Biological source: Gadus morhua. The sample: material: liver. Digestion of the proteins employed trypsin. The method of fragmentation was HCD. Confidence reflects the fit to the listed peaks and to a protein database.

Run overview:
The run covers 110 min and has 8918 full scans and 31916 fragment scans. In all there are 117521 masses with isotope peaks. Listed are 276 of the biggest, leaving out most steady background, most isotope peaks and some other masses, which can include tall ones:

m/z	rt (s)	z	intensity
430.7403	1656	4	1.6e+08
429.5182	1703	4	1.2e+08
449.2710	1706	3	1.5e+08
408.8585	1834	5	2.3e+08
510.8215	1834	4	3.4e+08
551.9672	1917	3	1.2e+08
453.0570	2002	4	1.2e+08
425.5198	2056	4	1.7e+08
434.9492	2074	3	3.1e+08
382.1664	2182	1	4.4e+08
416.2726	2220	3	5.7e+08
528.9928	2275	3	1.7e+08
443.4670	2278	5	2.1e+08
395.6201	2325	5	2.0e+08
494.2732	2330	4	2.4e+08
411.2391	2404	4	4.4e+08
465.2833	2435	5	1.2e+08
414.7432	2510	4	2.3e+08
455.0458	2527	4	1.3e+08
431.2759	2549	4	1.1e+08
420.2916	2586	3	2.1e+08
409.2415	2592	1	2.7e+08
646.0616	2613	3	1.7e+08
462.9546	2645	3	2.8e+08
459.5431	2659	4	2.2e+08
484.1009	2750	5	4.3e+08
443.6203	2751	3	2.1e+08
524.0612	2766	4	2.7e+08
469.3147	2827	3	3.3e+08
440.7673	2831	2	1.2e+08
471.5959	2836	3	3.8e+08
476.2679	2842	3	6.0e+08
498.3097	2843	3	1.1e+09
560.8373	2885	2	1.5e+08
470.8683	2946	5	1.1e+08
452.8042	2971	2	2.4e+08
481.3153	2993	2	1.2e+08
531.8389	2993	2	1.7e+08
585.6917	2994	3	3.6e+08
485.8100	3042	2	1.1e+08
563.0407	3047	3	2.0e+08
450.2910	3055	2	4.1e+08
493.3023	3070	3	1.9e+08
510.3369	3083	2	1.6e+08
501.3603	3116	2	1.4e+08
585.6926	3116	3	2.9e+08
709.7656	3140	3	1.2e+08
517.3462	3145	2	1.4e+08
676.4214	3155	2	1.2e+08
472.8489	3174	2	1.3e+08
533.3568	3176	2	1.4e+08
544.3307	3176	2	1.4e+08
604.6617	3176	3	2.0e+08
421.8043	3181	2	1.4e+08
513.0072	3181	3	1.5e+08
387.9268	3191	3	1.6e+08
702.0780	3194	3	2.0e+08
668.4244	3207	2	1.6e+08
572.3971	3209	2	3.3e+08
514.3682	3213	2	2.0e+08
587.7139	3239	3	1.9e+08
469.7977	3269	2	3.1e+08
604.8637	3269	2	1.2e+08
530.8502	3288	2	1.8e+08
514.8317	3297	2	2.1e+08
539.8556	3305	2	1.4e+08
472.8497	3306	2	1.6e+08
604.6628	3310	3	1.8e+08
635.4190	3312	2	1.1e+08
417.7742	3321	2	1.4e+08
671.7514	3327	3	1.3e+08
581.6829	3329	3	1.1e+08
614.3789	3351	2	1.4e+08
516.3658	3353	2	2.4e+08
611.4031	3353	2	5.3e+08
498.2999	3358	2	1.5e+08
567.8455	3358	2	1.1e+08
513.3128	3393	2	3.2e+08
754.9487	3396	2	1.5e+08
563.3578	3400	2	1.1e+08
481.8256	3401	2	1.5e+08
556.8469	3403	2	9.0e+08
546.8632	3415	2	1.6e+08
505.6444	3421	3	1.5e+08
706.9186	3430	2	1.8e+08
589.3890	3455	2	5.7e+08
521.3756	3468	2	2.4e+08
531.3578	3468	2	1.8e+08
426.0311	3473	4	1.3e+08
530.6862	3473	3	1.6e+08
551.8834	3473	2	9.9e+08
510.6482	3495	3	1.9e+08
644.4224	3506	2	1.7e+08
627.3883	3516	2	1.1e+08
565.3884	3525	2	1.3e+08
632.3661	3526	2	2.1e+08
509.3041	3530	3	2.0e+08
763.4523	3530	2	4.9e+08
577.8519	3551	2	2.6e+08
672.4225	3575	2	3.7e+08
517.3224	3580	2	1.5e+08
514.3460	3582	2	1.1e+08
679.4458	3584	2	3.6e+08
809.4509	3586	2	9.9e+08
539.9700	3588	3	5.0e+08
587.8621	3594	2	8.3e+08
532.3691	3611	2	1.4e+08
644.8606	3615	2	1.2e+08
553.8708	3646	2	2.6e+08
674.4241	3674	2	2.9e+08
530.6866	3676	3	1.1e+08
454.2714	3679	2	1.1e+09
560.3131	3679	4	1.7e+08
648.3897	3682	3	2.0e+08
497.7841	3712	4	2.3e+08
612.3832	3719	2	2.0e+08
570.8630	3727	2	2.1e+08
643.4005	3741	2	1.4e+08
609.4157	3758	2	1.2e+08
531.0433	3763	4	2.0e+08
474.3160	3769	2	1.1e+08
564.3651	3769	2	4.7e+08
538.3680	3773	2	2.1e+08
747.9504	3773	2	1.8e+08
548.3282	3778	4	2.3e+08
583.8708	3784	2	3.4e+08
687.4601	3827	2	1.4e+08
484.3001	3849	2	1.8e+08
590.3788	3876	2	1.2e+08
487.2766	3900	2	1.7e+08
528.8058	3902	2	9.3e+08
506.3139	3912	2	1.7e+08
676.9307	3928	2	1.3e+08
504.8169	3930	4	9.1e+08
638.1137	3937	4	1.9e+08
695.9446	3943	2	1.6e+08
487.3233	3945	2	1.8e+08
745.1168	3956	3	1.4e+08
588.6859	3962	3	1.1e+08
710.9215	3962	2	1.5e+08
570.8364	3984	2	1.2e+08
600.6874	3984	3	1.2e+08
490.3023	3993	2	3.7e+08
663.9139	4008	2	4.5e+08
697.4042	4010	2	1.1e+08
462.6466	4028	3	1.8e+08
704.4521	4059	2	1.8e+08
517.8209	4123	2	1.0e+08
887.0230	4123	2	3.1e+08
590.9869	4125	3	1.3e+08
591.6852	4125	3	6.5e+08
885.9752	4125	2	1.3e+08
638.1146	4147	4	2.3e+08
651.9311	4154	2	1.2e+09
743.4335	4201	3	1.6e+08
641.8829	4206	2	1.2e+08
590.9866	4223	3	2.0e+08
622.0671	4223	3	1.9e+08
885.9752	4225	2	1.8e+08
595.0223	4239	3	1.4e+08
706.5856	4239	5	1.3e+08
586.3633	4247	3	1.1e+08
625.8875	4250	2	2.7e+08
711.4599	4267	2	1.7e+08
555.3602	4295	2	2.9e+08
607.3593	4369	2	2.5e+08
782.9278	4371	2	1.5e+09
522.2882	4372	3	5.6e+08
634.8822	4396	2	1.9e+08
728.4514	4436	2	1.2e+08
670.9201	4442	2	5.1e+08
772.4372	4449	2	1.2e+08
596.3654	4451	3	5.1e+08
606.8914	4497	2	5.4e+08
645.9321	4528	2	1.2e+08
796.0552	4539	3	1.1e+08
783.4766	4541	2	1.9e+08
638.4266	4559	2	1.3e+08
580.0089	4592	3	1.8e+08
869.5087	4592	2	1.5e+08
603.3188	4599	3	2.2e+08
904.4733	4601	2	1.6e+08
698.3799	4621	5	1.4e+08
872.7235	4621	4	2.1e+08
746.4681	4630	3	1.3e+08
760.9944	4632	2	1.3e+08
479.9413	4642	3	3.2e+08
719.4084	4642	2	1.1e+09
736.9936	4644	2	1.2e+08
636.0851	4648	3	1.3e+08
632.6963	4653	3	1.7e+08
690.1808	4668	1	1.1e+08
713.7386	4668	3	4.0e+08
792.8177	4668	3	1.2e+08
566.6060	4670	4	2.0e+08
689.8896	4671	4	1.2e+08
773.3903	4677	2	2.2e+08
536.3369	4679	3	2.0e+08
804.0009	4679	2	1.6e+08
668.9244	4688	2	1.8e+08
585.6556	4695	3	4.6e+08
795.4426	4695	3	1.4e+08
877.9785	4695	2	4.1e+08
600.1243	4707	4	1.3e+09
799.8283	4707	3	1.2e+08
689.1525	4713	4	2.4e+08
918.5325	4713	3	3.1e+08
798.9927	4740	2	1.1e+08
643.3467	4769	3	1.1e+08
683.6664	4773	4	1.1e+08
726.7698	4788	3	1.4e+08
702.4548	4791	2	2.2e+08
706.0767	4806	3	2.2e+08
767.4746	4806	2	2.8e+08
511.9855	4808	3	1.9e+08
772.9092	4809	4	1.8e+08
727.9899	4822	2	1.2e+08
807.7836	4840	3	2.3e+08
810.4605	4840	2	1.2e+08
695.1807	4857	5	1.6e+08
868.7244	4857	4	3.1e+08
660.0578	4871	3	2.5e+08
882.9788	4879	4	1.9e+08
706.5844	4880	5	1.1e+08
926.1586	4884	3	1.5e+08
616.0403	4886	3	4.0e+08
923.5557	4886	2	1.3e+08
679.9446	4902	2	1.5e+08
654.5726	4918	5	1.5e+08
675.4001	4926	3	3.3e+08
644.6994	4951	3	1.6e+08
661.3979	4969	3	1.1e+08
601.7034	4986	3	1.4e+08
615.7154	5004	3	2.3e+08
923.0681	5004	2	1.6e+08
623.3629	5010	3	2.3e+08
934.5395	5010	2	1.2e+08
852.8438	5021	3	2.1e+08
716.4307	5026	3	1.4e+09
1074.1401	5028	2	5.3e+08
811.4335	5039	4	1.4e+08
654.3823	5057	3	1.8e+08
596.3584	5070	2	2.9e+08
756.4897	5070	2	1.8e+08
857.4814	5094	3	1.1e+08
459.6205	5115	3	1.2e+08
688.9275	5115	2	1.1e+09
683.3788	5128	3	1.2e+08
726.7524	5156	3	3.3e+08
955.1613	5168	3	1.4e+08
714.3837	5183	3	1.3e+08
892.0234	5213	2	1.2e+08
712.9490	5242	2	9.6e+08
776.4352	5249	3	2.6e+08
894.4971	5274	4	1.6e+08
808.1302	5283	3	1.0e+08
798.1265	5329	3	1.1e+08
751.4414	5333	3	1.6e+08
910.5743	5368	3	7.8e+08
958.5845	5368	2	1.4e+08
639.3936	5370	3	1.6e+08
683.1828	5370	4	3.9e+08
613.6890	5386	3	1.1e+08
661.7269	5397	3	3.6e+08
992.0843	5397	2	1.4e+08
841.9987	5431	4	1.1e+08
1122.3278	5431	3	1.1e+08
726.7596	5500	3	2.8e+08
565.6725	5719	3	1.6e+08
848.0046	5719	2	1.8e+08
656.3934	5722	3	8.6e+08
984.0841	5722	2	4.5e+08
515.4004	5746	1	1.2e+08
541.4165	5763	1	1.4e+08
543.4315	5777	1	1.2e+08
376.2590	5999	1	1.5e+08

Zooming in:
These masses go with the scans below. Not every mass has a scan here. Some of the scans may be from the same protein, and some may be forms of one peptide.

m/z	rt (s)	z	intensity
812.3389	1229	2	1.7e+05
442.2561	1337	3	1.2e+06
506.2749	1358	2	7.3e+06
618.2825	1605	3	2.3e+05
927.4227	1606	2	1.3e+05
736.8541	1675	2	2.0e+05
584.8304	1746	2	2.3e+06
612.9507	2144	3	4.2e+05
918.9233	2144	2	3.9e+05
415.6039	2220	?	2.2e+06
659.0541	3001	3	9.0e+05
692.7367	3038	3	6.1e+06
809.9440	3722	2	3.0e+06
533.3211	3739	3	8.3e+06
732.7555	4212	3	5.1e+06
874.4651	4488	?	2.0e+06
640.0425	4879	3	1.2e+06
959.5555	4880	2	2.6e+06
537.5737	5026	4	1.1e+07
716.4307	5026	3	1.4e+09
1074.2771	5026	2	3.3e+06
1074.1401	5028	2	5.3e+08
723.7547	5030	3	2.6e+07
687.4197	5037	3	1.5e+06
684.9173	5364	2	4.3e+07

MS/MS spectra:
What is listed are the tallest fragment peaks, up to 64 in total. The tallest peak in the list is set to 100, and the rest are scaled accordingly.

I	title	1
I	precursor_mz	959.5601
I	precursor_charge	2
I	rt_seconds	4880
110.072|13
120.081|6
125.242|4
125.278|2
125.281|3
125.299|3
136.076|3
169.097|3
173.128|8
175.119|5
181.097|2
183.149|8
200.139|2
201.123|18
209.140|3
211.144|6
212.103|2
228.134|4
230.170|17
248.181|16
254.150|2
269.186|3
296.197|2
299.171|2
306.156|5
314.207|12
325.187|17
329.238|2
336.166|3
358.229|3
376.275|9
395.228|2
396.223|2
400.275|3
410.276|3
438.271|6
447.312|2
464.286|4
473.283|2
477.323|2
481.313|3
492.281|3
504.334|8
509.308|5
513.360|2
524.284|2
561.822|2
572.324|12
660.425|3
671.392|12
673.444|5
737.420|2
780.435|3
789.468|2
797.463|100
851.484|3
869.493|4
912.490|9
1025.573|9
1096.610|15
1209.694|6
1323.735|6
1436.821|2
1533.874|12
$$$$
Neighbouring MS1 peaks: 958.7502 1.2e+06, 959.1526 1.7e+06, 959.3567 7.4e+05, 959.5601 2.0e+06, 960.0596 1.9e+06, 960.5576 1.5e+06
Suggested sequence: SLLAPLNLAIDPNIQAVR, 99%
Source protein: Keratin 8 (A0A8C4YSX2) (or a close relative)
Fragment ions:
  175.119 y1
  473.283 y4
  797.463 y7
  912.490 y8
  1025.573 y9
  1096.610 y10
  1209.694 y11
  1323.735 y12
  1436.821 y13
  1533.874 y14
  201.123 b2
  314.207 b3
  780.435 y7-NH3
  296.197 b3-H2O
  464.286 b5-H2O
  173.128 a2
  169.097 internal AP
  183.149 internal PL-CO
  200.139 internal LN-CO
  211.144 internal PL
  212.103 internal PN
  228.134 internal LN
  299.171 internal NLA
  325.187 internal PLN
  396.223 internal APLN
  438.271 internal PLNL
  509.308 internal PLNLA
  524.284 internal PNIQA

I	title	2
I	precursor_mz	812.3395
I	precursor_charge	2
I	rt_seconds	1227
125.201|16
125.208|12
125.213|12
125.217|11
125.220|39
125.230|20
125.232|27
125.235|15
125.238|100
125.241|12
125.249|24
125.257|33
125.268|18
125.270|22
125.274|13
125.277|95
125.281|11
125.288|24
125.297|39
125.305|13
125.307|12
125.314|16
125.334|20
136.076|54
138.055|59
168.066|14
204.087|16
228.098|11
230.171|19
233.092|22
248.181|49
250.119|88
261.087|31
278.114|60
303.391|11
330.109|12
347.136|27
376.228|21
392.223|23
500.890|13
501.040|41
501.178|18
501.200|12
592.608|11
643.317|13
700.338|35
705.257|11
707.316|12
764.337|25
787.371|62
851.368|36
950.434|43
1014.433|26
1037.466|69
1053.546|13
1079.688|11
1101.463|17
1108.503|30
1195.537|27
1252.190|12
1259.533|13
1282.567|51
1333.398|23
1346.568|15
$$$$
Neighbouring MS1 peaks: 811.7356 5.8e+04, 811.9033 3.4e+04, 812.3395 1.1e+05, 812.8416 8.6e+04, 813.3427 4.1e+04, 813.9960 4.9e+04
Suggested sequence: NYSSASYSGPSM[Oxidation]GGSR, 90%
Source protein: Keratin 8 (A0A8C4YSX2) (or a close relative)
Fragment ions:
  707.316 y7
  764.337 y8
  851.368 y9
  1259.533 y13
  1346.568 y14
  278.114 b2
  643.317 y7-CH4SO
  700.338 y8-CH4SO
  787.371 y9-CH4SO
  950.434 y10-CH4SO
  1037.466 y11-CH4SO
  1108.503 y12-CH4SO
  1195.537 y13-CH4SO
  1282.567 y14-CH4SO
  261.087 b2-NH3
  347.136 b3-H2O
  250.119 a2
  136.076 immonium Y

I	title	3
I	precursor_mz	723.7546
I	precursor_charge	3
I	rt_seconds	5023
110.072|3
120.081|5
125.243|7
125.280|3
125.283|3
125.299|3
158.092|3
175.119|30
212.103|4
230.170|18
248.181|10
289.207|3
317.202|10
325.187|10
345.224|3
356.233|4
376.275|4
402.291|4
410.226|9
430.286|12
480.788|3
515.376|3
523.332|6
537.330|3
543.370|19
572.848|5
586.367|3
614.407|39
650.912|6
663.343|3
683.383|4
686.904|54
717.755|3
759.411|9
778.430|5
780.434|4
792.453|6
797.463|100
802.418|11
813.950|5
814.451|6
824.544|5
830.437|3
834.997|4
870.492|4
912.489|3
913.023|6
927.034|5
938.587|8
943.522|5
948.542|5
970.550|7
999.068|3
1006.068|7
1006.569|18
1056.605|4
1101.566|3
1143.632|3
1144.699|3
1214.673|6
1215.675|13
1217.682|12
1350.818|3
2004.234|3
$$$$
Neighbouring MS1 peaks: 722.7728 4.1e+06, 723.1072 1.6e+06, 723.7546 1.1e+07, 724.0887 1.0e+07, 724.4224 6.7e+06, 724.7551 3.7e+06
Suggested sequence: unassigned

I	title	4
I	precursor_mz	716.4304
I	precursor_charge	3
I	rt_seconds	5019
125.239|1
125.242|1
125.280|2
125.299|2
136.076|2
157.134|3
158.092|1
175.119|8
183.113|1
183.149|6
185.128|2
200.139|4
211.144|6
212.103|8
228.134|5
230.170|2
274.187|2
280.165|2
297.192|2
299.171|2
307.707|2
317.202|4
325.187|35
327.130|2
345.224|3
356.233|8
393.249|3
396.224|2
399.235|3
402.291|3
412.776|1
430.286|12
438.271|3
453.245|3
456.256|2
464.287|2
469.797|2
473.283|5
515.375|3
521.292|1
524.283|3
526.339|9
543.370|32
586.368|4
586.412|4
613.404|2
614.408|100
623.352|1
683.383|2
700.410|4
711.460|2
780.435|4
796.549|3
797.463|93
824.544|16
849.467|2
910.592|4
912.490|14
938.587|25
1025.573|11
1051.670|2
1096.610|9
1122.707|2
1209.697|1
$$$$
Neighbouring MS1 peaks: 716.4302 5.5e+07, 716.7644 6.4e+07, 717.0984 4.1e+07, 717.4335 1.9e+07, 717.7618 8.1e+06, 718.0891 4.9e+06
Relative to scan 1, this peptide measures about 229.16 Da heavier. Recurring here: scan 1's y1, y4, y7, y8, y9, y10 and y11. Shifted by that mass: that scan's b2 to 430.286, b3 to 543.370.
Suggested sequence: [TMT6plex]-SLLAPLNLAIDPNIQAVR, 99%
Source protein: Keratin 8 (A0A8C4YSX2) (or a close relative)
Fragment ions:
  175.119 y1
  274.187 y2
  345.224 y3
  473.283 y4
  586.368 y5
  700.410 y6
  797.463 y7
  399.235 y7++
  912.490 y8
  1025.573 y9
  1096.610 y10
  1209.697 y11
  317.202 b1
  430.286 b2
  543.370 b3
  614.408 b4
  711.460 b5
  824.544 b6
  938.587 b7
  1051.670 b8
  1122.707 b9
  158.092 y1-NH3
  456.256 y4-NH3
  683.383 y6-NH3
  780.435 y7-NH3
  402.291 a2
  515.375 a3
  586.412 a4
  796.549 a6
  910.592 a7
  157.134 internal LA-CO
  183.149 internal PL-CO
  185.128 internal LA
  200.139 internal LN-CO
  211.144 internal PL
  212.103 internal PN
  228.134 internal LN
  299.171 internal NLA
  325.187 internal PLN
  327.130 internal DPN
  396.224 internal APLN
  438.271 internal PLNL
  453.245 internal PNIQ
  524.283 internal PNIQA
  623.352 internal PNIQAV
  230.170 cleaved tag

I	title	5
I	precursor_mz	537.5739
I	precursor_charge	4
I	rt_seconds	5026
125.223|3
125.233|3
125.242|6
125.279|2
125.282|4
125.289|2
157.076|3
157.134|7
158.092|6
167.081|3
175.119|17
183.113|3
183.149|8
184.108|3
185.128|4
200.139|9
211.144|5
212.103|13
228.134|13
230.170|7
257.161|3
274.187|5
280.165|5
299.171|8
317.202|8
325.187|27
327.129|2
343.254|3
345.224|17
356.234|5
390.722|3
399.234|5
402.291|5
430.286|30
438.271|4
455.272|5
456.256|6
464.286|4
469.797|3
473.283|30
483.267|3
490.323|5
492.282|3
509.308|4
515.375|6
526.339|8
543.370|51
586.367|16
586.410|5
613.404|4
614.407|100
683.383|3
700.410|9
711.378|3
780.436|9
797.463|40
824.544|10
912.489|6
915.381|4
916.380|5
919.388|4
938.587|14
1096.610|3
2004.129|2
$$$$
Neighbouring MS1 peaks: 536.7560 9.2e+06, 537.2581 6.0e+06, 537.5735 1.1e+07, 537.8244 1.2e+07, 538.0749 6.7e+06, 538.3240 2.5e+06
Same neutral mass as scan 4, at another charge and at about the same time. The peaks in common include scan 4's y3, y4, y5, y6, y7, y7++, y8 and y10.
Suggested sequence: [TMT6plex]-SLLAPLNLAIDPNIQAVR, 99%
Source protein: Keratin 8 (A0A8C4YSX2) (or a close relative)
Fragment ions:
  175.119 y1
  274.187 y2
  345.224 y3
  473.283 y4
  586.367 y5
  700.410 y6
  797.463 y7
  399.234 y7++
  912.489 y8
  1096.610 y10
  317.202 b1
  430.286 b2
  543.370 b3
  614.407 b4
  824.544 b6
  938.587 b7
  158.092 y1-NH3
  257.161 y2-NH3
  455.272 y4-H2O
  456.256 y4-NH3
  683.383 y6-NH3
  780.436 y7-NH3
  390.722 y7-NH3++
  402.291 a2
  515.375 a3
  586.410 a4
  157.134 internal LA-CO
  183.149 internal PL-CO
  184.108 internal PN-CO
  185.128 internal LA
  200.139 internal LN-CO
  211.144 internal PL
  212.103 internal PN
  228.134 internal LN
  299.171 internal NLA
  325.187 internal PLN
  327.129 internal DPN
  438.271 internal PLNL
  509.308 internal PLNLA
  230.170 cleaved tag

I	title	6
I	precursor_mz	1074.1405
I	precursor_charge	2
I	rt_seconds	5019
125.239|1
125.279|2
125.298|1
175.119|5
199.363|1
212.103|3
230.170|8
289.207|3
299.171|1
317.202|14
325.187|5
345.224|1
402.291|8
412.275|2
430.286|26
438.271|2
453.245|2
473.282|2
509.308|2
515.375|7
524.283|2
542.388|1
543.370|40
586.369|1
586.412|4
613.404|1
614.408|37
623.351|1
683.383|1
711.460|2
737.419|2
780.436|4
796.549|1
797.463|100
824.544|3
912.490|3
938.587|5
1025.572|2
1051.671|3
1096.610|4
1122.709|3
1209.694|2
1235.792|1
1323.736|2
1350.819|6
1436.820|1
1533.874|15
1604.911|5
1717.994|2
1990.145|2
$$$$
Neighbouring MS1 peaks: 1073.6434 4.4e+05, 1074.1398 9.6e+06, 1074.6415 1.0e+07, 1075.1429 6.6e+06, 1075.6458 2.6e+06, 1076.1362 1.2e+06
Same neutral mass as scan 5, in a different charge state and at about the same time. Recurring here: scan 5's b7, y1, y3, y4, y5, y7, y8 and y10.
Suggested sequence: [TMT6plex]-SLLAPLNLAIDPNIQAVR, 99%
Source protein: Keratin 8 (A0A8C4YSX2) (or a close relative)
Fragment ions:
  175.119 y1
  345.224 y3
  473.282 y4
  586.369 y5
  797.463 y7
  912.490 y8
  1025.572 y9
  1096.610 y10
  1209.694 y11
  1323.736 y12
  1436.820 y13
  1533.874 y14
  1604.911 y15
  1717.994 y16
  317.202 b1
  430.286 b2
  543.370 b3
  614.408 b4
  711.460 b5
  824.544 b6
  938.587 b7
  1051.671 b8
  1122.709 b9
  1235.792 b10
  1350.819 b11
  683.383 y6-NH3
  780.436 y7-NH3
  412.275 b2-H2O
  289.207 a1
  402.291 a2
  515.375 a3
  586.412 a4
  796.549 a6
  212.103 internal PN
  299.171 internal NLA
  325.187 internal PLN
  438.271 internal PLNL
  453.245 internal PNIQ
  509.308 internal PLNLA
  524.283 internal PNIQA
  623.351 internal PNIQAV
  230.170 cleaved tag

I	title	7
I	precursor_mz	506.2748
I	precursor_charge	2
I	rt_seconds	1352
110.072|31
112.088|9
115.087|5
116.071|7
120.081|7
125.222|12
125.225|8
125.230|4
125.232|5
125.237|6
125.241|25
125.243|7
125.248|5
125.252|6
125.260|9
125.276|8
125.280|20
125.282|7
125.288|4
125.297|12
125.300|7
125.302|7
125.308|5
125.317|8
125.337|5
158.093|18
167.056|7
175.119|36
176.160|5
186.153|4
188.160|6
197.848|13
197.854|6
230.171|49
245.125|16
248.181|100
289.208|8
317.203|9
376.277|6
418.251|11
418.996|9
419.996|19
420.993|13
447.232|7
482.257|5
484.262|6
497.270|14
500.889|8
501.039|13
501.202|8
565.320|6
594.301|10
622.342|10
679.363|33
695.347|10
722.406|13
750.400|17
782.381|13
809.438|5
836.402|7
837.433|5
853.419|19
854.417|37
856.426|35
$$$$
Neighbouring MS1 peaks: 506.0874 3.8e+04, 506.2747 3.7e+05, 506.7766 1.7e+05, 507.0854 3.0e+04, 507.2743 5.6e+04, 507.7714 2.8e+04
Suggested sequence: [TMT6plex]-STFGGASR, 99%
Source protein: Keratin 8 (A0A8C4YSX2) (or a close relative)
Fragment ions:
  175.119 y1
  447.232 y5
  594.301 y6
  695.347 y7
  317.203 b1
  418.251 b2
  565.320 b3
  622.342 b4
  679.363 b5
  750.400 b6
  837.433 b7
  158.093 y1-NH3
  245.125 y2-NH3
  289.208 a1
  722.406 a6
  809.438 a7
  497.270 prec-H2O++
  112.088 immonium R-NH3
  120.081 immonium F
  230.171 cleaved tag

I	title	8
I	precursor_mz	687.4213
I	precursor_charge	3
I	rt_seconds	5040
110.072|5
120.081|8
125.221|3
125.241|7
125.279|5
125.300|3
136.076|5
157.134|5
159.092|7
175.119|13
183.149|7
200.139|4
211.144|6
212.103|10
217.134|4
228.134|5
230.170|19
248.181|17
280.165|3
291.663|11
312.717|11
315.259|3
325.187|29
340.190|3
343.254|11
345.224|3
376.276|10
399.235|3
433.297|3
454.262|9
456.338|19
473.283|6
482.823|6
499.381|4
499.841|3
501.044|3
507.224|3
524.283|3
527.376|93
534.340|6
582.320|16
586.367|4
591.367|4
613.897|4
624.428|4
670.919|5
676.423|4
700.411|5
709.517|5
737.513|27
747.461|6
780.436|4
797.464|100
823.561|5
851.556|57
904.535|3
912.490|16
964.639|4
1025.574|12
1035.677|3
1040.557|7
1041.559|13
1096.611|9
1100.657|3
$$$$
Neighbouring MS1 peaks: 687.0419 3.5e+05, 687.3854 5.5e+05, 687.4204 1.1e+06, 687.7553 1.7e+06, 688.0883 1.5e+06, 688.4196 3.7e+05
Relative to scan 6, the neutral mass is about 87.02 Da lighter. Recurring here: that scan's y1, y3, y4, y5, y7, y8, y9 and y10. Moved by the same mass: that scan's b2 to 343.254 (b1 here), b3 to 456.338 (b2 here), b4 to 527.376 (b3 here), b5 to 624.428 (b4 here), b6 to 737.513 (b5 here).
Suggested sequence: [TMT6plex]-LLAPLNLAIDPNIQAVR, 99%
Source protein: Keratin 8 (A0A8C4YSX2) (or a close relative)
Fragment ions:
  175.119 y1
  345.224 y3
  473.283 y4
  586.367 y5
  700.411 y6
  797.464 y7
  399.235 y7++
  912.490 y8
  1025.574 y9
  1096.611 y10
  343.254 b1
  456.338 b2
  527.376 b3
  624.428 b4
  737.513 b5
  851.556 b6
  964.639 b7
  1035.677 b8
  780.436 y7-NH3
  315.259 a1
  499.381 a3
  709.517 a5
  823.561 a6
  183.149 internal PL-CO
  200.139 internal LN-CO
  211.144 internal PL
  212.103 internal PN
  228.134 internal LN
  325.187 internal PLN
  524.283 internal PNIQA
  230.170 cleaved tag

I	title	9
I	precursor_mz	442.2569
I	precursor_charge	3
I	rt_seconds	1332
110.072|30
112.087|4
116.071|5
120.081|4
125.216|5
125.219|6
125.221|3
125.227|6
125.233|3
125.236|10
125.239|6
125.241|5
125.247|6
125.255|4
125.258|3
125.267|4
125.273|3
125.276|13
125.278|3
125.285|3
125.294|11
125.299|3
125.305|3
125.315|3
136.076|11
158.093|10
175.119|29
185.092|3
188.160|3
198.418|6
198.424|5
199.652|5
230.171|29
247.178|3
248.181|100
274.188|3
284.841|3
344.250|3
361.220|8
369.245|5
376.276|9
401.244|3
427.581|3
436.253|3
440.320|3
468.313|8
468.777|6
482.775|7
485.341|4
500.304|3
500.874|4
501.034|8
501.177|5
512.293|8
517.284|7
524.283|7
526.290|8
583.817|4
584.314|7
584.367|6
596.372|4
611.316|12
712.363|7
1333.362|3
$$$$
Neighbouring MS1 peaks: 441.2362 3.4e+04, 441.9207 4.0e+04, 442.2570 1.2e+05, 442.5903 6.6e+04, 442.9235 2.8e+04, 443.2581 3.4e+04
Suggested sequence: [TMT6plex]-RVQTSYSVR, 99%
Source protein: Keratin 8 (A0A8C4YSX2) (or a close relative)
Fragment ions:
  175.119 y1
  274.188 y2
  361.220 y3
  524.283 y4
  611.316 y5
  712.363 y6
  485.341 b2
  401.244 b5++
  482.775 b6++
  526.290 b7++
  158.093 y1-NH3
  468.313 b2-NH3
  596.372 b3-NH3
  517.284 b7-H2O++
  436.253 prec-H2O+++
  112.087 immonium R-NH3
  136.076 immonium Y
  230.171 cleaved tag

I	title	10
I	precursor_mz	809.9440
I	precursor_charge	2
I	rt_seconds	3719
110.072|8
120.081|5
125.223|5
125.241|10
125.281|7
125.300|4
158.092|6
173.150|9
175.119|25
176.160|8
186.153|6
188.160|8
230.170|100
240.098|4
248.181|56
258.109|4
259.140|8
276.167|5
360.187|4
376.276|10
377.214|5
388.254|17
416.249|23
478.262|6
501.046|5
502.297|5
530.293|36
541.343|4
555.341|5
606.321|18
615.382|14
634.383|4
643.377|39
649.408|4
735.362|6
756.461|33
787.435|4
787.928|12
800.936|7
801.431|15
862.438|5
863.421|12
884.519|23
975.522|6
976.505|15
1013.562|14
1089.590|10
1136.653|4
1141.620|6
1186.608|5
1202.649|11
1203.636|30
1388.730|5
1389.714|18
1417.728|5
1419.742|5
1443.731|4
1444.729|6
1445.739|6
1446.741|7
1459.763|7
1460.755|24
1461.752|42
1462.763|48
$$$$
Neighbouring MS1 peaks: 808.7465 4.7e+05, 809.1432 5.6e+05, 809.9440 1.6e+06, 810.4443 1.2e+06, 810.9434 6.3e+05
Suggested sequence: [TMT6plex]-WNLLQQ[Deamidated]QTTTR, 99%
Source protein: Keratin 8 (A0A8C4YSX2) (or a close relative)
Fragment ions:
  175.119 y1
  276.167 y2
  377.214 y3
  478.262 y4
  606.321 y5
  735.362 y6
  863.421 y7
  976.505 y8
  1089.590 y9
  1203.636 y10
  416.249 b1
  530.293 b2
  643.377 b3
  756.461 b4
  884.519 b5
  1013.562 b6
  1141.620 b7
  158.092 y1-NH3
  259.140 y2-NH3
  360.187 y3-NH3
  1186.608 y10-NH3
  388.254 a1
  502.297 a2
  615.382 a3
  800.936 prec-H2O++
  801.431 prec-NH3++
  258.109 internal QQ[Deamidated]
  230.170 cleaved tag

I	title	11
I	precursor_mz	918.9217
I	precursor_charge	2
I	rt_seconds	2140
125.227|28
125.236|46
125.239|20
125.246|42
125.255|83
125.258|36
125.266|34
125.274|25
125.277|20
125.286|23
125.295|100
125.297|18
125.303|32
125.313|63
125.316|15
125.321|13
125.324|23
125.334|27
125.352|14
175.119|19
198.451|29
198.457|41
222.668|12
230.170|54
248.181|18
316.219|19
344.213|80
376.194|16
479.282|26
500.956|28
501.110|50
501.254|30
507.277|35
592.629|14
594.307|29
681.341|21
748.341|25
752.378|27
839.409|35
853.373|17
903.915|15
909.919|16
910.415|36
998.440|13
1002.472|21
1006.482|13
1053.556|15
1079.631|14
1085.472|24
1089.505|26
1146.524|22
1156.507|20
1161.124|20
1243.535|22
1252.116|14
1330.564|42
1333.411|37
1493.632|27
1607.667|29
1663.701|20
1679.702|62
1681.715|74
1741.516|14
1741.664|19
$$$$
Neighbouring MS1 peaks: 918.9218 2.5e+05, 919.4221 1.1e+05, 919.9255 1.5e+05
Suggested sequence: [TMT6plex]-NYSSASYSGPSMGGSR, 99%
Source protein: Keratin 8 (A0A8C4YSX2) (or a close relative)
Fragment ions:
  175.119 y1
  376.194 y4
  748.341 y8
  998.440 y10
  1085.472 y11
  1156.507 y12
  1243.535 y13
  1330.564 y14
  1493.632 y15
  344.213 b1
  507.277 b2
  594.307 b3
  681.341 b4
  752.378 b5
  839.409 b6
  1002.472 b7
  1089.505 b8
  1146.524 b9
  316.219 a1
  479.282 a2
  909.919 prec-H2O++
  910.415 prec-NH3++
  230.170 cleaved tag

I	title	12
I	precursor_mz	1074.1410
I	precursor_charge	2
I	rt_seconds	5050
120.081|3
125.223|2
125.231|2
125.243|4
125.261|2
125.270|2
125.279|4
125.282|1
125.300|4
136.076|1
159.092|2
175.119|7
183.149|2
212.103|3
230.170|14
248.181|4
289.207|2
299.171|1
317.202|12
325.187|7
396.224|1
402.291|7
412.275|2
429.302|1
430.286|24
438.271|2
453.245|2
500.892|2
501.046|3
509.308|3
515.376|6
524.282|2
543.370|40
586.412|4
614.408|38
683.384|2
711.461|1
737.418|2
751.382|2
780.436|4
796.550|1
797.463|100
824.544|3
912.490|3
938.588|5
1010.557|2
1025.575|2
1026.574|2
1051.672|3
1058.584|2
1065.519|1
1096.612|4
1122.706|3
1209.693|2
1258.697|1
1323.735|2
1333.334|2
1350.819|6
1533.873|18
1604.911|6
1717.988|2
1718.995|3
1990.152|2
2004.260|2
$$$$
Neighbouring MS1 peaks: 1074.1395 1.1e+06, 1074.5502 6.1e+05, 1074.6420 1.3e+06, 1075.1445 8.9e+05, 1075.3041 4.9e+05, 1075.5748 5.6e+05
The same neutral mass as scan 5, at another charge and at about the same time. The peaks in common include scan 5's b3, b4, b6, b7, y1, y7, y8 and y10.
Suggested sequence: [TMT6plex]-SLLAPLNLAIDPNIQAVR, 99%
Source protein: Keratin 8 (A0A8C4YSX2) (or a close relative)
Fragment ions:
  175.119 y1
  797.463 y7
  912.490 y8
  1025.575 y9
  1096.612 y10
  1209.693 y11
  1323.735 y12
  1533.873 y14
  1604.911 y15
  1717.988 y16
  317.202 b1
  430.286 b2
  543.370 b3
  614.408 b4
  711.461 b5
  824.544 b6
  938.588 b7
  1051.672 b8
  1122.706 b9
  1350.819 b11
  683.384 y6-NH3
  780.436 y7-NH3
  412.275 b2-H2O
  289.207 a1
  402.291 a2
  515.376 a3
  586.412 a4
  796.550 a6
  212.103 internal PN
  299.171 internal NLA
  325.187 internal PLN
  396.224 internal APLN
  438.271 internal PLNL
  453.245 internal PNIQ
  509.308 internal PLNLA
  524.282 internal PNIQA
  230.170 cleaved tag
  1026.574 y9 isotope
  1718.995 y16 isotope

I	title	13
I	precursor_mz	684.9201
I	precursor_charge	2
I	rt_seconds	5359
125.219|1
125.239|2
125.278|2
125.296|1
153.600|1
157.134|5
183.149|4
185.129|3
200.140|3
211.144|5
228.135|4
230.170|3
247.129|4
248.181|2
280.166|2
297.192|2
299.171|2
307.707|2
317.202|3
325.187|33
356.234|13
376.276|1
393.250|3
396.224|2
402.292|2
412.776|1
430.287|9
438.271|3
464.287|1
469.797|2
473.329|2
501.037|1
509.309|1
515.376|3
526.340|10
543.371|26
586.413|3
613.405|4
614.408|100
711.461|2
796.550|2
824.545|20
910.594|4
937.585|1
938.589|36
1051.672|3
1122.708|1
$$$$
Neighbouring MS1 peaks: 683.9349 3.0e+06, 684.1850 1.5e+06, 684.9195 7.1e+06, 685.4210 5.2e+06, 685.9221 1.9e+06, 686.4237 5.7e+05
Relative to scan 6, this peptide measures about 778.44 Da lighter. The peaks in common include that scan's b2, b3, b4, b5, b6, b7, b8 and b9. Moved by the same mass: scan 6's y9 to 247.129 (y2 here).
Suggested sequence: [TMT6plex]-SLLAPLNLAID, 99%
Source protein: Keratin 8 (A0A8C4YSX2) (or a close relative)
Fragment ions:
  247.129 y2
  317.202 b1
  430.287 b2
  543.371 b3
  614.408 b4
  711.461 b5
  824.545 b6
  938.589 b7
  1051.672 b8
  1122.708 b9
  402.292 a2
  515.376 a3
  586.413 a4
  796.550 a6
  910.594 a7
  157.134 internal LA-CO
  183.149 internal PL-CO
  185.129 internal LA
  200.140 internal LN-CO
  211.144 internal PL
  228.135 internal LN
  299.171 internal NLA
  325.187 internal PLN
  396.224 internal APLN
  438.271 internal PLNL
  509.309 internal PLNLA
  230.170 cleaved tag

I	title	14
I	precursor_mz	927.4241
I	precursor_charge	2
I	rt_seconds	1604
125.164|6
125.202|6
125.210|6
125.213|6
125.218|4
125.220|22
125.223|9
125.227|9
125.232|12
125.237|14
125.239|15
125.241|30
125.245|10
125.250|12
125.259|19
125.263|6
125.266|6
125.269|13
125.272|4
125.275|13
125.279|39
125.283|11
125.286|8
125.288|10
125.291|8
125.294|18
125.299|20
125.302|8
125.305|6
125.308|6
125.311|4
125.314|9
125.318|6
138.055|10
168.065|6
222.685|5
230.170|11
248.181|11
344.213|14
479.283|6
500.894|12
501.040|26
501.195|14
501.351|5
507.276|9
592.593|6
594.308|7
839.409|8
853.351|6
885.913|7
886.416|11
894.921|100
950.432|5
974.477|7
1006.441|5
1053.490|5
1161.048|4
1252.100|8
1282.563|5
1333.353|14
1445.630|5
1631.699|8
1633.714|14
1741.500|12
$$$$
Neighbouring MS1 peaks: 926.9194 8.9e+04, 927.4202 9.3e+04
Suggested sequence: [TMT6plex]-NYSSASYSGPSM[Oxidation]GGSR at M+1, 50%; else something unlisted, 50%
Source protein: Keratin 8 (A0A8C4YSX2) (or a close relative), if the peptide is right
Fragment ions:
  344.213 b1
  507.276 b2
  594.308 b3
  839.409 b6
  950.432 y10-CH4SO
  1282.563 y14-CH4SO
  1445.630 y15-CH4SO
  479.283 a2
  894.921 prec-CH4SO++
  230.170 cleaved tag

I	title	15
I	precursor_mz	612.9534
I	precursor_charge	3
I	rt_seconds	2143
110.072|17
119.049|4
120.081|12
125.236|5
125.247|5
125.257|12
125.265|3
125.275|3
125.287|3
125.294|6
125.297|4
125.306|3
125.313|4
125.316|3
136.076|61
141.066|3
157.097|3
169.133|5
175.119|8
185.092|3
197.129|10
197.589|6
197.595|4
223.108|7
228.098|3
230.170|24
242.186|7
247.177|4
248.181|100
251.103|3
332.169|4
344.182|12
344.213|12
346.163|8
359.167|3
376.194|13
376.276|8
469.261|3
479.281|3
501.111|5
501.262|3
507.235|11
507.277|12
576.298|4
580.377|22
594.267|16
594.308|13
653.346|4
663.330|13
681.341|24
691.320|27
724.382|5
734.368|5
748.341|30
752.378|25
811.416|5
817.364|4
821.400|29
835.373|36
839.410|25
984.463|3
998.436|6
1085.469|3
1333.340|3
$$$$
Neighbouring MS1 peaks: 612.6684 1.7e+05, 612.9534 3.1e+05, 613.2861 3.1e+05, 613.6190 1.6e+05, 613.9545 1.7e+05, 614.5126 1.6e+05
The same neutral mass as scan 11, at another charge and at about the same time. Recurring here: scan 11's b4, b5, b6, y1, y4, y8, y10 and y11.
Suggested sequence: [TMT6plex]-NYSSASYSGPSMGGSR, 99%
Source protein: Keratin 8 (A0A8C4YSX2) (or a close relative)
Fragment ions:
  175.119 y1
  376.194 y4
  507.235 y5
  594.267 y6
  691.320 y7
  346.163 y7++
  748.341 y8
  835.373 y9
  998.436 y10
  1085.469 y11
  344.213 b1
  507.277 b2
  594.308 b3
  681.341 b4
  752.378 b5
  839.410 b6
  359.167 y4-NH3
  817.364 y9-H2O
  576.298 b3-H2O
  663.330 b4-H2O
  734.368 b5-H2O
  821.400 b6-H2O
  984.463 b7-H2O
  479.281 a2
  653.346 a4
  724.382 a5
  811.416 a6
  157.097 internal PS-CO
  185.092 internal PS
  223.108 internal YS-CO
  251.103 internal YS
  136.076 immonium Y
  230.170 cleaved tag

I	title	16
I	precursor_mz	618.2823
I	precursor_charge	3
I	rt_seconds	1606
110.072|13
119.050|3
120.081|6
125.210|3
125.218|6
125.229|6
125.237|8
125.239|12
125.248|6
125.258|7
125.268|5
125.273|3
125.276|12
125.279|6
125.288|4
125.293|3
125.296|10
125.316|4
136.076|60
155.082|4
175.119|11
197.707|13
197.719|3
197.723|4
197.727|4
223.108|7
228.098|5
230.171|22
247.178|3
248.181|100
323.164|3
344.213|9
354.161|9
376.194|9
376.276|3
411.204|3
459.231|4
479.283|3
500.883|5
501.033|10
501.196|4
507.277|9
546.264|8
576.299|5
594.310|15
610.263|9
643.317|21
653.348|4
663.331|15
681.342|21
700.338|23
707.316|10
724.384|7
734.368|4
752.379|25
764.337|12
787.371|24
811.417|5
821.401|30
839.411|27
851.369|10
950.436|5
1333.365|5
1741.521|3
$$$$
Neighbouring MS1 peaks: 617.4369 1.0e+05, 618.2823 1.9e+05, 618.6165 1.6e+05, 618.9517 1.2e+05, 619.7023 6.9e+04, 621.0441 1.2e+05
Against scan 2, the neutral mass is about 229.16 Da heavier. The peaks in common include that scan's y7, y8 and y9. Shifted by that mass: scan 2's b2 to 507.277.
Suggested sequence: [TMT6plex]-NYSSASYSGPSM[Oxidation]GGSR, 99%
Source protein: Keratin 8 (A0A8C4YSX2) (or a close relative)
Fragment ions:
  175.119 y1
  376.194 y4
  610.263 y6
  707.316 y7
  354.161 y7++
  764.337 y8
  851.369 y9
  344.213 b1
  507.277 b2
  594.310 b3
  681.342 b4
  752.379 b5
  839.411 b6
  459.231 y5-CH4SO
  546.264 y6-CH4SO
  643.317 y7-CH4SO
  700.338 y8-CH4SO
  787.371 y9-CH4SO
  950.436 y10-CH4SO
  576.299 b3-H2O
  663.331 b4-H2O
  734.368 b5-H2O
  821.401 b6-H2O
  479.283 a2
  653.348 a4
  724.384 a5
  811.417 a6
  155.082 internal GP
  136.076 immonium Y
  230.171 cleaved tag

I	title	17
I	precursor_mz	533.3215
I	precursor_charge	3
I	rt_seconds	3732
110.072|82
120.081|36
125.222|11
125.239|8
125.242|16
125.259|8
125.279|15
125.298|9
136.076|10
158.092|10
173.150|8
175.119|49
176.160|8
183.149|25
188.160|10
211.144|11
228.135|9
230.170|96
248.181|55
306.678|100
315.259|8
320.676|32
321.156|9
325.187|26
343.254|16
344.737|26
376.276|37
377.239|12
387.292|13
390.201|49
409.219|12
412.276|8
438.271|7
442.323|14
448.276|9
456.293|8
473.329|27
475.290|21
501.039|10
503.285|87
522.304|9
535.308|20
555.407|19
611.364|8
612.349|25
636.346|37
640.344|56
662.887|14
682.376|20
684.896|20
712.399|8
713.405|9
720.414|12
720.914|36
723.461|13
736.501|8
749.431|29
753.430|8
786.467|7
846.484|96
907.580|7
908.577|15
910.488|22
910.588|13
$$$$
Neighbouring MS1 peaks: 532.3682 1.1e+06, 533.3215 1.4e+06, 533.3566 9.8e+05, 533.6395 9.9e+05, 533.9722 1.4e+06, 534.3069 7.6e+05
Suggested sequence: no confident match

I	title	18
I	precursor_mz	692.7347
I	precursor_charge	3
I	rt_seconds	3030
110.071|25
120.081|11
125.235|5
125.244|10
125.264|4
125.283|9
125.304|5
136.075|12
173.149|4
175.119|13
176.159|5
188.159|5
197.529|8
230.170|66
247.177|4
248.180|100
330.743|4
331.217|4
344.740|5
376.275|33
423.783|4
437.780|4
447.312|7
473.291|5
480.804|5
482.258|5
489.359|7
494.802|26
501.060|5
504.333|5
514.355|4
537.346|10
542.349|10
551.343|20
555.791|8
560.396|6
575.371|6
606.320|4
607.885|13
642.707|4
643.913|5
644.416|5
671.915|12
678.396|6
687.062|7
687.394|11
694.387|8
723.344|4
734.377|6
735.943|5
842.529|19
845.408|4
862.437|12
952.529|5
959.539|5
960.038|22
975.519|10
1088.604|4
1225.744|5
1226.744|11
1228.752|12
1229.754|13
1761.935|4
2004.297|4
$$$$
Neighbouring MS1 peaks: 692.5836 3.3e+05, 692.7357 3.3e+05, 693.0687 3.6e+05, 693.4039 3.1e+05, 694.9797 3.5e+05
Suggested sequence: [TMT6plex]-TK[TMT6plex]WNLLQQQTTTR, 99%
Source protein: Keratin 8 (A0A8C4YSX2) (or a close relative)
Fragment ions:
  175.119 y1
  606.320 y5
  734.377 y6
  862.437 y7
  975.519 y8
  1088.604 y9
  331.217 b1
  344.740 b2++
  437.780 b3++
  494.802 b4++
  551.343 b5++
  607.885 b6++
  671.915 b7++
  735.943 b8++
  845.408 y7-NH3
  687.062 prec-NH3+++
  230.170 cleaved tag
  687.394 prec-NH3+++ isotope

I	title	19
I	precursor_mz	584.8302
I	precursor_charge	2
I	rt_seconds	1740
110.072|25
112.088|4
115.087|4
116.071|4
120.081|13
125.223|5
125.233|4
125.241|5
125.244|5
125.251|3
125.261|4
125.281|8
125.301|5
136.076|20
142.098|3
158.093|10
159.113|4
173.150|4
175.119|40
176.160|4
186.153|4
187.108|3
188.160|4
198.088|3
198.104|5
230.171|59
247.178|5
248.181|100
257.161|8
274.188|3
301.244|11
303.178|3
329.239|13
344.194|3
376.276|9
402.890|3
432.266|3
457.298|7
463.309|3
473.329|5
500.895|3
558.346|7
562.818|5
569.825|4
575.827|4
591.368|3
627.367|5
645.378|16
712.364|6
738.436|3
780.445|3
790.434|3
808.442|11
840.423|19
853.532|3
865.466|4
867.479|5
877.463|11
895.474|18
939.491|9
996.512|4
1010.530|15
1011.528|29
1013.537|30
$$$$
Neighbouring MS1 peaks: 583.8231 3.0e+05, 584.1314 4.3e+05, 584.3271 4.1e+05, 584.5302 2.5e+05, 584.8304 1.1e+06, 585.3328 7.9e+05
Compared with scan 9, this peptide measures about 156.10 Da lighter. Shared peaks include scan 9's y1, y2 and y6. Moved by the same mass: that scan's b2 to 329.239 (b1 here).
Suggested sequence: [TMT6plex]-VQTSYSVR, 99%
Source protein: Keratin 8 (A0A8C4YSX2) (or a close relative)
Fragment ions:
  175.119 y1
  274.188 y2
  712.364 y6
  840.423 y7
  329.239 b1
  457.298 b2
  558.346 b3
  645.378 b4
  808.442 b5
  895.474 b6
  158.093 y1-NH3
  257.161 y2-NH3
  344.194 y3-NH3
  627.367 b4-H2O
  790.434 b5-H2O
  877.463 b6-H2O
  301.244 a1
  780.445 a5
  867.479 a6
  575.827 prec-H2O++
  112.088 immonium R-NH3
  136.076 immonium Y
  230.171 cleaved tag

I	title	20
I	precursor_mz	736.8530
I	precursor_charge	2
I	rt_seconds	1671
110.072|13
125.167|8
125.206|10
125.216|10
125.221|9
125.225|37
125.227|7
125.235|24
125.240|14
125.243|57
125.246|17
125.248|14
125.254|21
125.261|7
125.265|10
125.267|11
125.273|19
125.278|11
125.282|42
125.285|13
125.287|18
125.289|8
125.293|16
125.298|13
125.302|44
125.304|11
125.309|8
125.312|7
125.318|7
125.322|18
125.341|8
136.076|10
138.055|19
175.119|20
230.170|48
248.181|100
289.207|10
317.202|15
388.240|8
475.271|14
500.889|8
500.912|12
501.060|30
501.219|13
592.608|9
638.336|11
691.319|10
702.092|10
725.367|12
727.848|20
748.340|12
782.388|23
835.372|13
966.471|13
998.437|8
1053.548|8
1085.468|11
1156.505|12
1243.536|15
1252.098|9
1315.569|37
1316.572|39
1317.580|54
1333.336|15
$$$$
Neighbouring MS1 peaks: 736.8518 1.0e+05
Against scan 11, the neutral mass is about 364.14 Da lighter. Shared peaks include scan 11's y1, y8, y10, y11 and y12. Shifted by that mass: scan 11's b4 to 317.202 (b1 here), b5 to 388.240 (b2 here), b6 to 475.271 (b3 here), b7 to 638.336 (b4 here), b8 to 725.367 (b5 here).
Suggested sequence: [TMT6plex]-SASYSGPSMGGSR, 99%
Source protein: Keratin 8 (A0A8C4YSX2) (or a close relative)
Fragment ions:
  175.119 y1
  691.319 y7
  748.340 y8
  835.372 y9
  998.437 y10
  1085.468 y11
  1156.505 y12
  317.202 b1
  388.240 b2
  475.271 b3
  638.336 b4
  725.367 b5
  782.388 b6
  966.471 b8
  289.207 a1
  727.848 prec-H2O++
  136.076 immonium Y
  230.170 cleaved tag

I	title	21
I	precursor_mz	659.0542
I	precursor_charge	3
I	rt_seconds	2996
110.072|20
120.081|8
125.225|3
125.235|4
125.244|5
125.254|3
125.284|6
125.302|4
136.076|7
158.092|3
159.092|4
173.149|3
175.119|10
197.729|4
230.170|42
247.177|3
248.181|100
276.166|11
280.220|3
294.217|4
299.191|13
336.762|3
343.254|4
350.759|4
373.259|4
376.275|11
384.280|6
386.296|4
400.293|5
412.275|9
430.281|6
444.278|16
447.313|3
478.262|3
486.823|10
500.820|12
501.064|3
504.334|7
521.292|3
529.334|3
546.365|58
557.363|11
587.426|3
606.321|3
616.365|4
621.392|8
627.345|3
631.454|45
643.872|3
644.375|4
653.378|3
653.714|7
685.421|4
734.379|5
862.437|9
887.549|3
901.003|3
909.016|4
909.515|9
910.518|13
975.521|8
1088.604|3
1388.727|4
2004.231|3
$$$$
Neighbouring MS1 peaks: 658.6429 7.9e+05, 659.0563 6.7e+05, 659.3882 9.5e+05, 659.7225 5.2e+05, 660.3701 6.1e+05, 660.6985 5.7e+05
Relative to scan 18, this peptide measures about 101.04 Da lighter. Shared peaks include that scan's y1, y5, y6, y7, y8 and y9. Shifted by that mass, divided by the ion's charge: scan 18's b2++ to 294.217 (b1++ here), b4++ to 444.278 (b3++ here), b5++ to 500.820 (b4++ here), b6++ to 557.363 (b5++ here), b7++ to 621.392 (b6++ here).
Suggested sequence: [TMT6plex]-K[TMT6plex]WNLLQQQTTTR, 99%
Source protein: Keratin 8 (A0A8C4YSX2) (or a close relative)
Fragment ions:
  175.119 y1
  276.166 y2
  478.262 y4
  606.321 y5
  734.379 y6
  862.437 y7
  975.521 y8
  1088.604 y9
  1388.727 y11
  587.426 b1
  294.217 b1++
  887.549 b3
  444.278 b3++
  500.820 b4++
  557.363 b5++
  621.392 b6++
  685.421 b7++
  158.092 y1-NH3
  653.378 prec-NH3+++
  159.092 immonium W
  230.170 cleaved tag

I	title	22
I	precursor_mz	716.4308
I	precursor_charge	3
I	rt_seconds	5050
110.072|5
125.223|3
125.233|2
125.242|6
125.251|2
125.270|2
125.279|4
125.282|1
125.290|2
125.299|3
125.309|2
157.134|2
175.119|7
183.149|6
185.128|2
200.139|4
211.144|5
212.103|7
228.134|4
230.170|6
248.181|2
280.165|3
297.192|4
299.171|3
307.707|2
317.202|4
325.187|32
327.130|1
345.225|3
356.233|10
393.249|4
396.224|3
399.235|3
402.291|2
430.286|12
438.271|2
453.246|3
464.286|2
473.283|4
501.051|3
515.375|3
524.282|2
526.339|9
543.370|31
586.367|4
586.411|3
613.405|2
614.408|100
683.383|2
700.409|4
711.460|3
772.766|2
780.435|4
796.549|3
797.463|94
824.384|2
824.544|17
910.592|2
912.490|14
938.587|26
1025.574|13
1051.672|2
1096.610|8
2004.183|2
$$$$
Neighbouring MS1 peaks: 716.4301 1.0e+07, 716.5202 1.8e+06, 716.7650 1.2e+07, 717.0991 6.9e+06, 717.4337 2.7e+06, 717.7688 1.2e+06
Same precursor as scan 4. Shared peaks include scan 4's y4, y5, y6, y7, y7++, y8, y9 and y10.
Suggested sequence: [TMT6plex]-SLLAPLNLAIDPNIQAVR, 99%
Source protein: Keratin 8 (A0A8C4YSX2) (or a close relative)
Fragment ions:
  175.119 y1
  345.225 y3
  473.283 y4
  586.367 y5
  700.409 y6
  797.463 y7
  399.235 y7++
  912.490 y8
  1025.574 y9
  1096.610 y10
  317.202 b1
  430.286 b2
  543.370 b3
  614.408 b4
  711.460 b5
  824.544 b6
  938.587 b7
  1051.672 b8
  683.383 y6-NH3
  780.435 y7-NH3
  402.291 a2
  515.375 a3
  586.411 a4
  796.549 a6
  910.592 a7
  157.134 internal LA-CO
  183.149 internal PL-CO
  185.128 internal LA
  200.139 internal LN-CO
  211.144 internal PL
  212.103 internal PN
  228.134 internal LN
  299.171 internal NLA
  325.187 internal PLN
  327.130 internal DPN
  396.224 internal APLN
  438.271 internal PLNL
  453.246 internal PNIQ
  524.282 internal PNIQA
  230.170 cleaved tag

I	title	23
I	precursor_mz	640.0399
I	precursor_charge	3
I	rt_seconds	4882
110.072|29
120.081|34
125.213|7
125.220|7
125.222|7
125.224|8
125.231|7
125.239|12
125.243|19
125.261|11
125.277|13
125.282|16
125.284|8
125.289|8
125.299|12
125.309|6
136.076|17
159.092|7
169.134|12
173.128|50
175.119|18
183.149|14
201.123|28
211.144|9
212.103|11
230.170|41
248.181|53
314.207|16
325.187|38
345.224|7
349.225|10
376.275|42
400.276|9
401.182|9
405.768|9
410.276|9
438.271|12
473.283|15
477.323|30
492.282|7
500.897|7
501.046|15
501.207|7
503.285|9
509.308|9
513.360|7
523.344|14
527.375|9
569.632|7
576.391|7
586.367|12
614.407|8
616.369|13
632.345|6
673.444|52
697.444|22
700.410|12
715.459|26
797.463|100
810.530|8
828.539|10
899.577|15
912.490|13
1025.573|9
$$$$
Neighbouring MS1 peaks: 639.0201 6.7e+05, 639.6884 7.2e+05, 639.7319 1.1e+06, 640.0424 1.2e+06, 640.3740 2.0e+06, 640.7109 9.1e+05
Same neutral mass as scan 1, at another charge and at about the same time. The peaks in common include that scan's b2, b3, y1, y4, y7, y8 and y9.
Suggested sequence: SLLAPLNLAIDPNIQAVR, 99%
Source protein: Keratin 8 (A0A8C4YSX2) (or a close relative)
Fragment ions:
  175.119 y1
  345.224 y3
  473.283 y4
  586.367 y5
  700.410 y6
  797.463 y7
  912.490 y8
  1025.573 y9
  201.123 b2
  314.207 b3
  173.128 a2
  325.187 internal PLN
  438.271 internal PLNL
  509.308 internal PLNLA

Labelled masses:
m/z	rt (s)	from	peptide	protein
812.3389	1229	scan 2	NYSSASYSGPSM[Oxidation]GGSR	Keratin 8 (A0A8C4YSX2) (or a close relative)
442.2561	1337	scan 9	[TMT6plex]-RVQTSYSVR	Keratin 8 (A0A8C4YSX2) (or a close relative)
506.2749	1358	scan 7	[TMT6plex]-STFGGASR	Keratin 8 (A0A8C4YSX2) (or a close relative)
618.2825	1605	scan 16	[TMT6plex]-NYSSASYSGPSM[Oxidation]GGSR	Keratin 8 (A0A8C4YSX2) (or a close relative)
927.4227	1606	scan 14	[TMT6plex]-NYSSASYSGPSM[Oxidation]GGSR at M+1 (only a guess)	Keratin 8 (A0A8C4YSX2) (or a close relative), if the peptide is right
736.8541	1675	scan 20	[TMT6plex]-SASYSGPSMGGSR	Keratin 8 (A0A8C4YSX2) (or a close relative)
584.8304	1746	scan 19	[TMT6plex]-VQTSYSVR	Keratin 8 (A0A8C4YSX2) (or a close relative)
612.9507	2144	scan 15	[TMT6plex]-NYSSASYSGPSMGGSR	Keratin 8 (A0A8C4YSX2) (or a close relative)
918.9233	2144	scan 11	[TMT6plex]-NYSSASYSGPSMGGSR	Keratin 8 (A0A8C4YSX2) (or a close relative)
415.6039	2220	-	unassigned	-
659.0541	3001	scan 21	[TMT6plex]-K[TMT6plex]WNLLQQQTTTR	Keratin 8 (A0A8C4YSX2) (or a close relative)
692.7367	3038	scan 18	[TMT6plex]-TK[TMT6plex]WNLLQQQTTTR	Keratin 8 (A0A8C4YSX2) (or a close relative)
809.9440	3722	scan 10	[TMT6plex]-WNLLQQ[Deamidated]QTTTR	Keratin 8 (A0A8C4YSX2) (or a close relative)
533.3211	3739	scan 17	unassigned	-
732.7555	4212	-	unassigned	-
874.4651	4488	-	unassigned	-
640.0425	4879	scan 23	SLLAPLNLAIDPNIQAVR	Keratin 8 (A0A8C4YSX2) (or a close relative)
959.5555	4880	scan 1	SLLAPLNLAIDPNIQAVR	Keratin 8 (A0A8C4YSX2) (or a close relative)
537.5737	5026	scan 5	[TMT6plex]-SLLAPLNLAIDPNIQAVR	Keratin 8 (A0A8C4YSX2) (or a close relative)
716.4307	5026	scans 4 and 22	[TMT6plex]-SLLAPLNLAIDPNIQAVR	Keratin 8 (A0A8C4YSX2) (or a close relative)
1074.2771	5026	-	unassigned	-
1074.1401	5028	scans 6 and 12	[TMT6plex]-SLLAPLNLAIDPNIQAVR	Keratin 8 (A0A8C4YSX2) (or a close relative)
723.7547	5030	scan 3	unassigned	-
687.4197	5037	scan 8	[TMT6plex]-LLAPLNLAIDPNIQAVR	Keratin 8 (A0A8C4YSX2) (or a close relative)
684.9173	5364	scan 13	[TMT6plex]-SLLAPLNLAID	Keratin 8 (A0A8C4YSX2) (or a close relative)

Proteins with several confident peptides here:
- Scans 1, 2, 4, 5, 6, 7, 8, 9, 10, 11, 12, 13, 15, 16, 18, 19, 20, 21, 22 and 23: 11 peptides of Keratin 8 (A0A8C4YSX2). These scans cover residues 142-150, 157-172, 179-186, 247-264 and 297-309 of its 699 residues. Scan 14 may belong here too.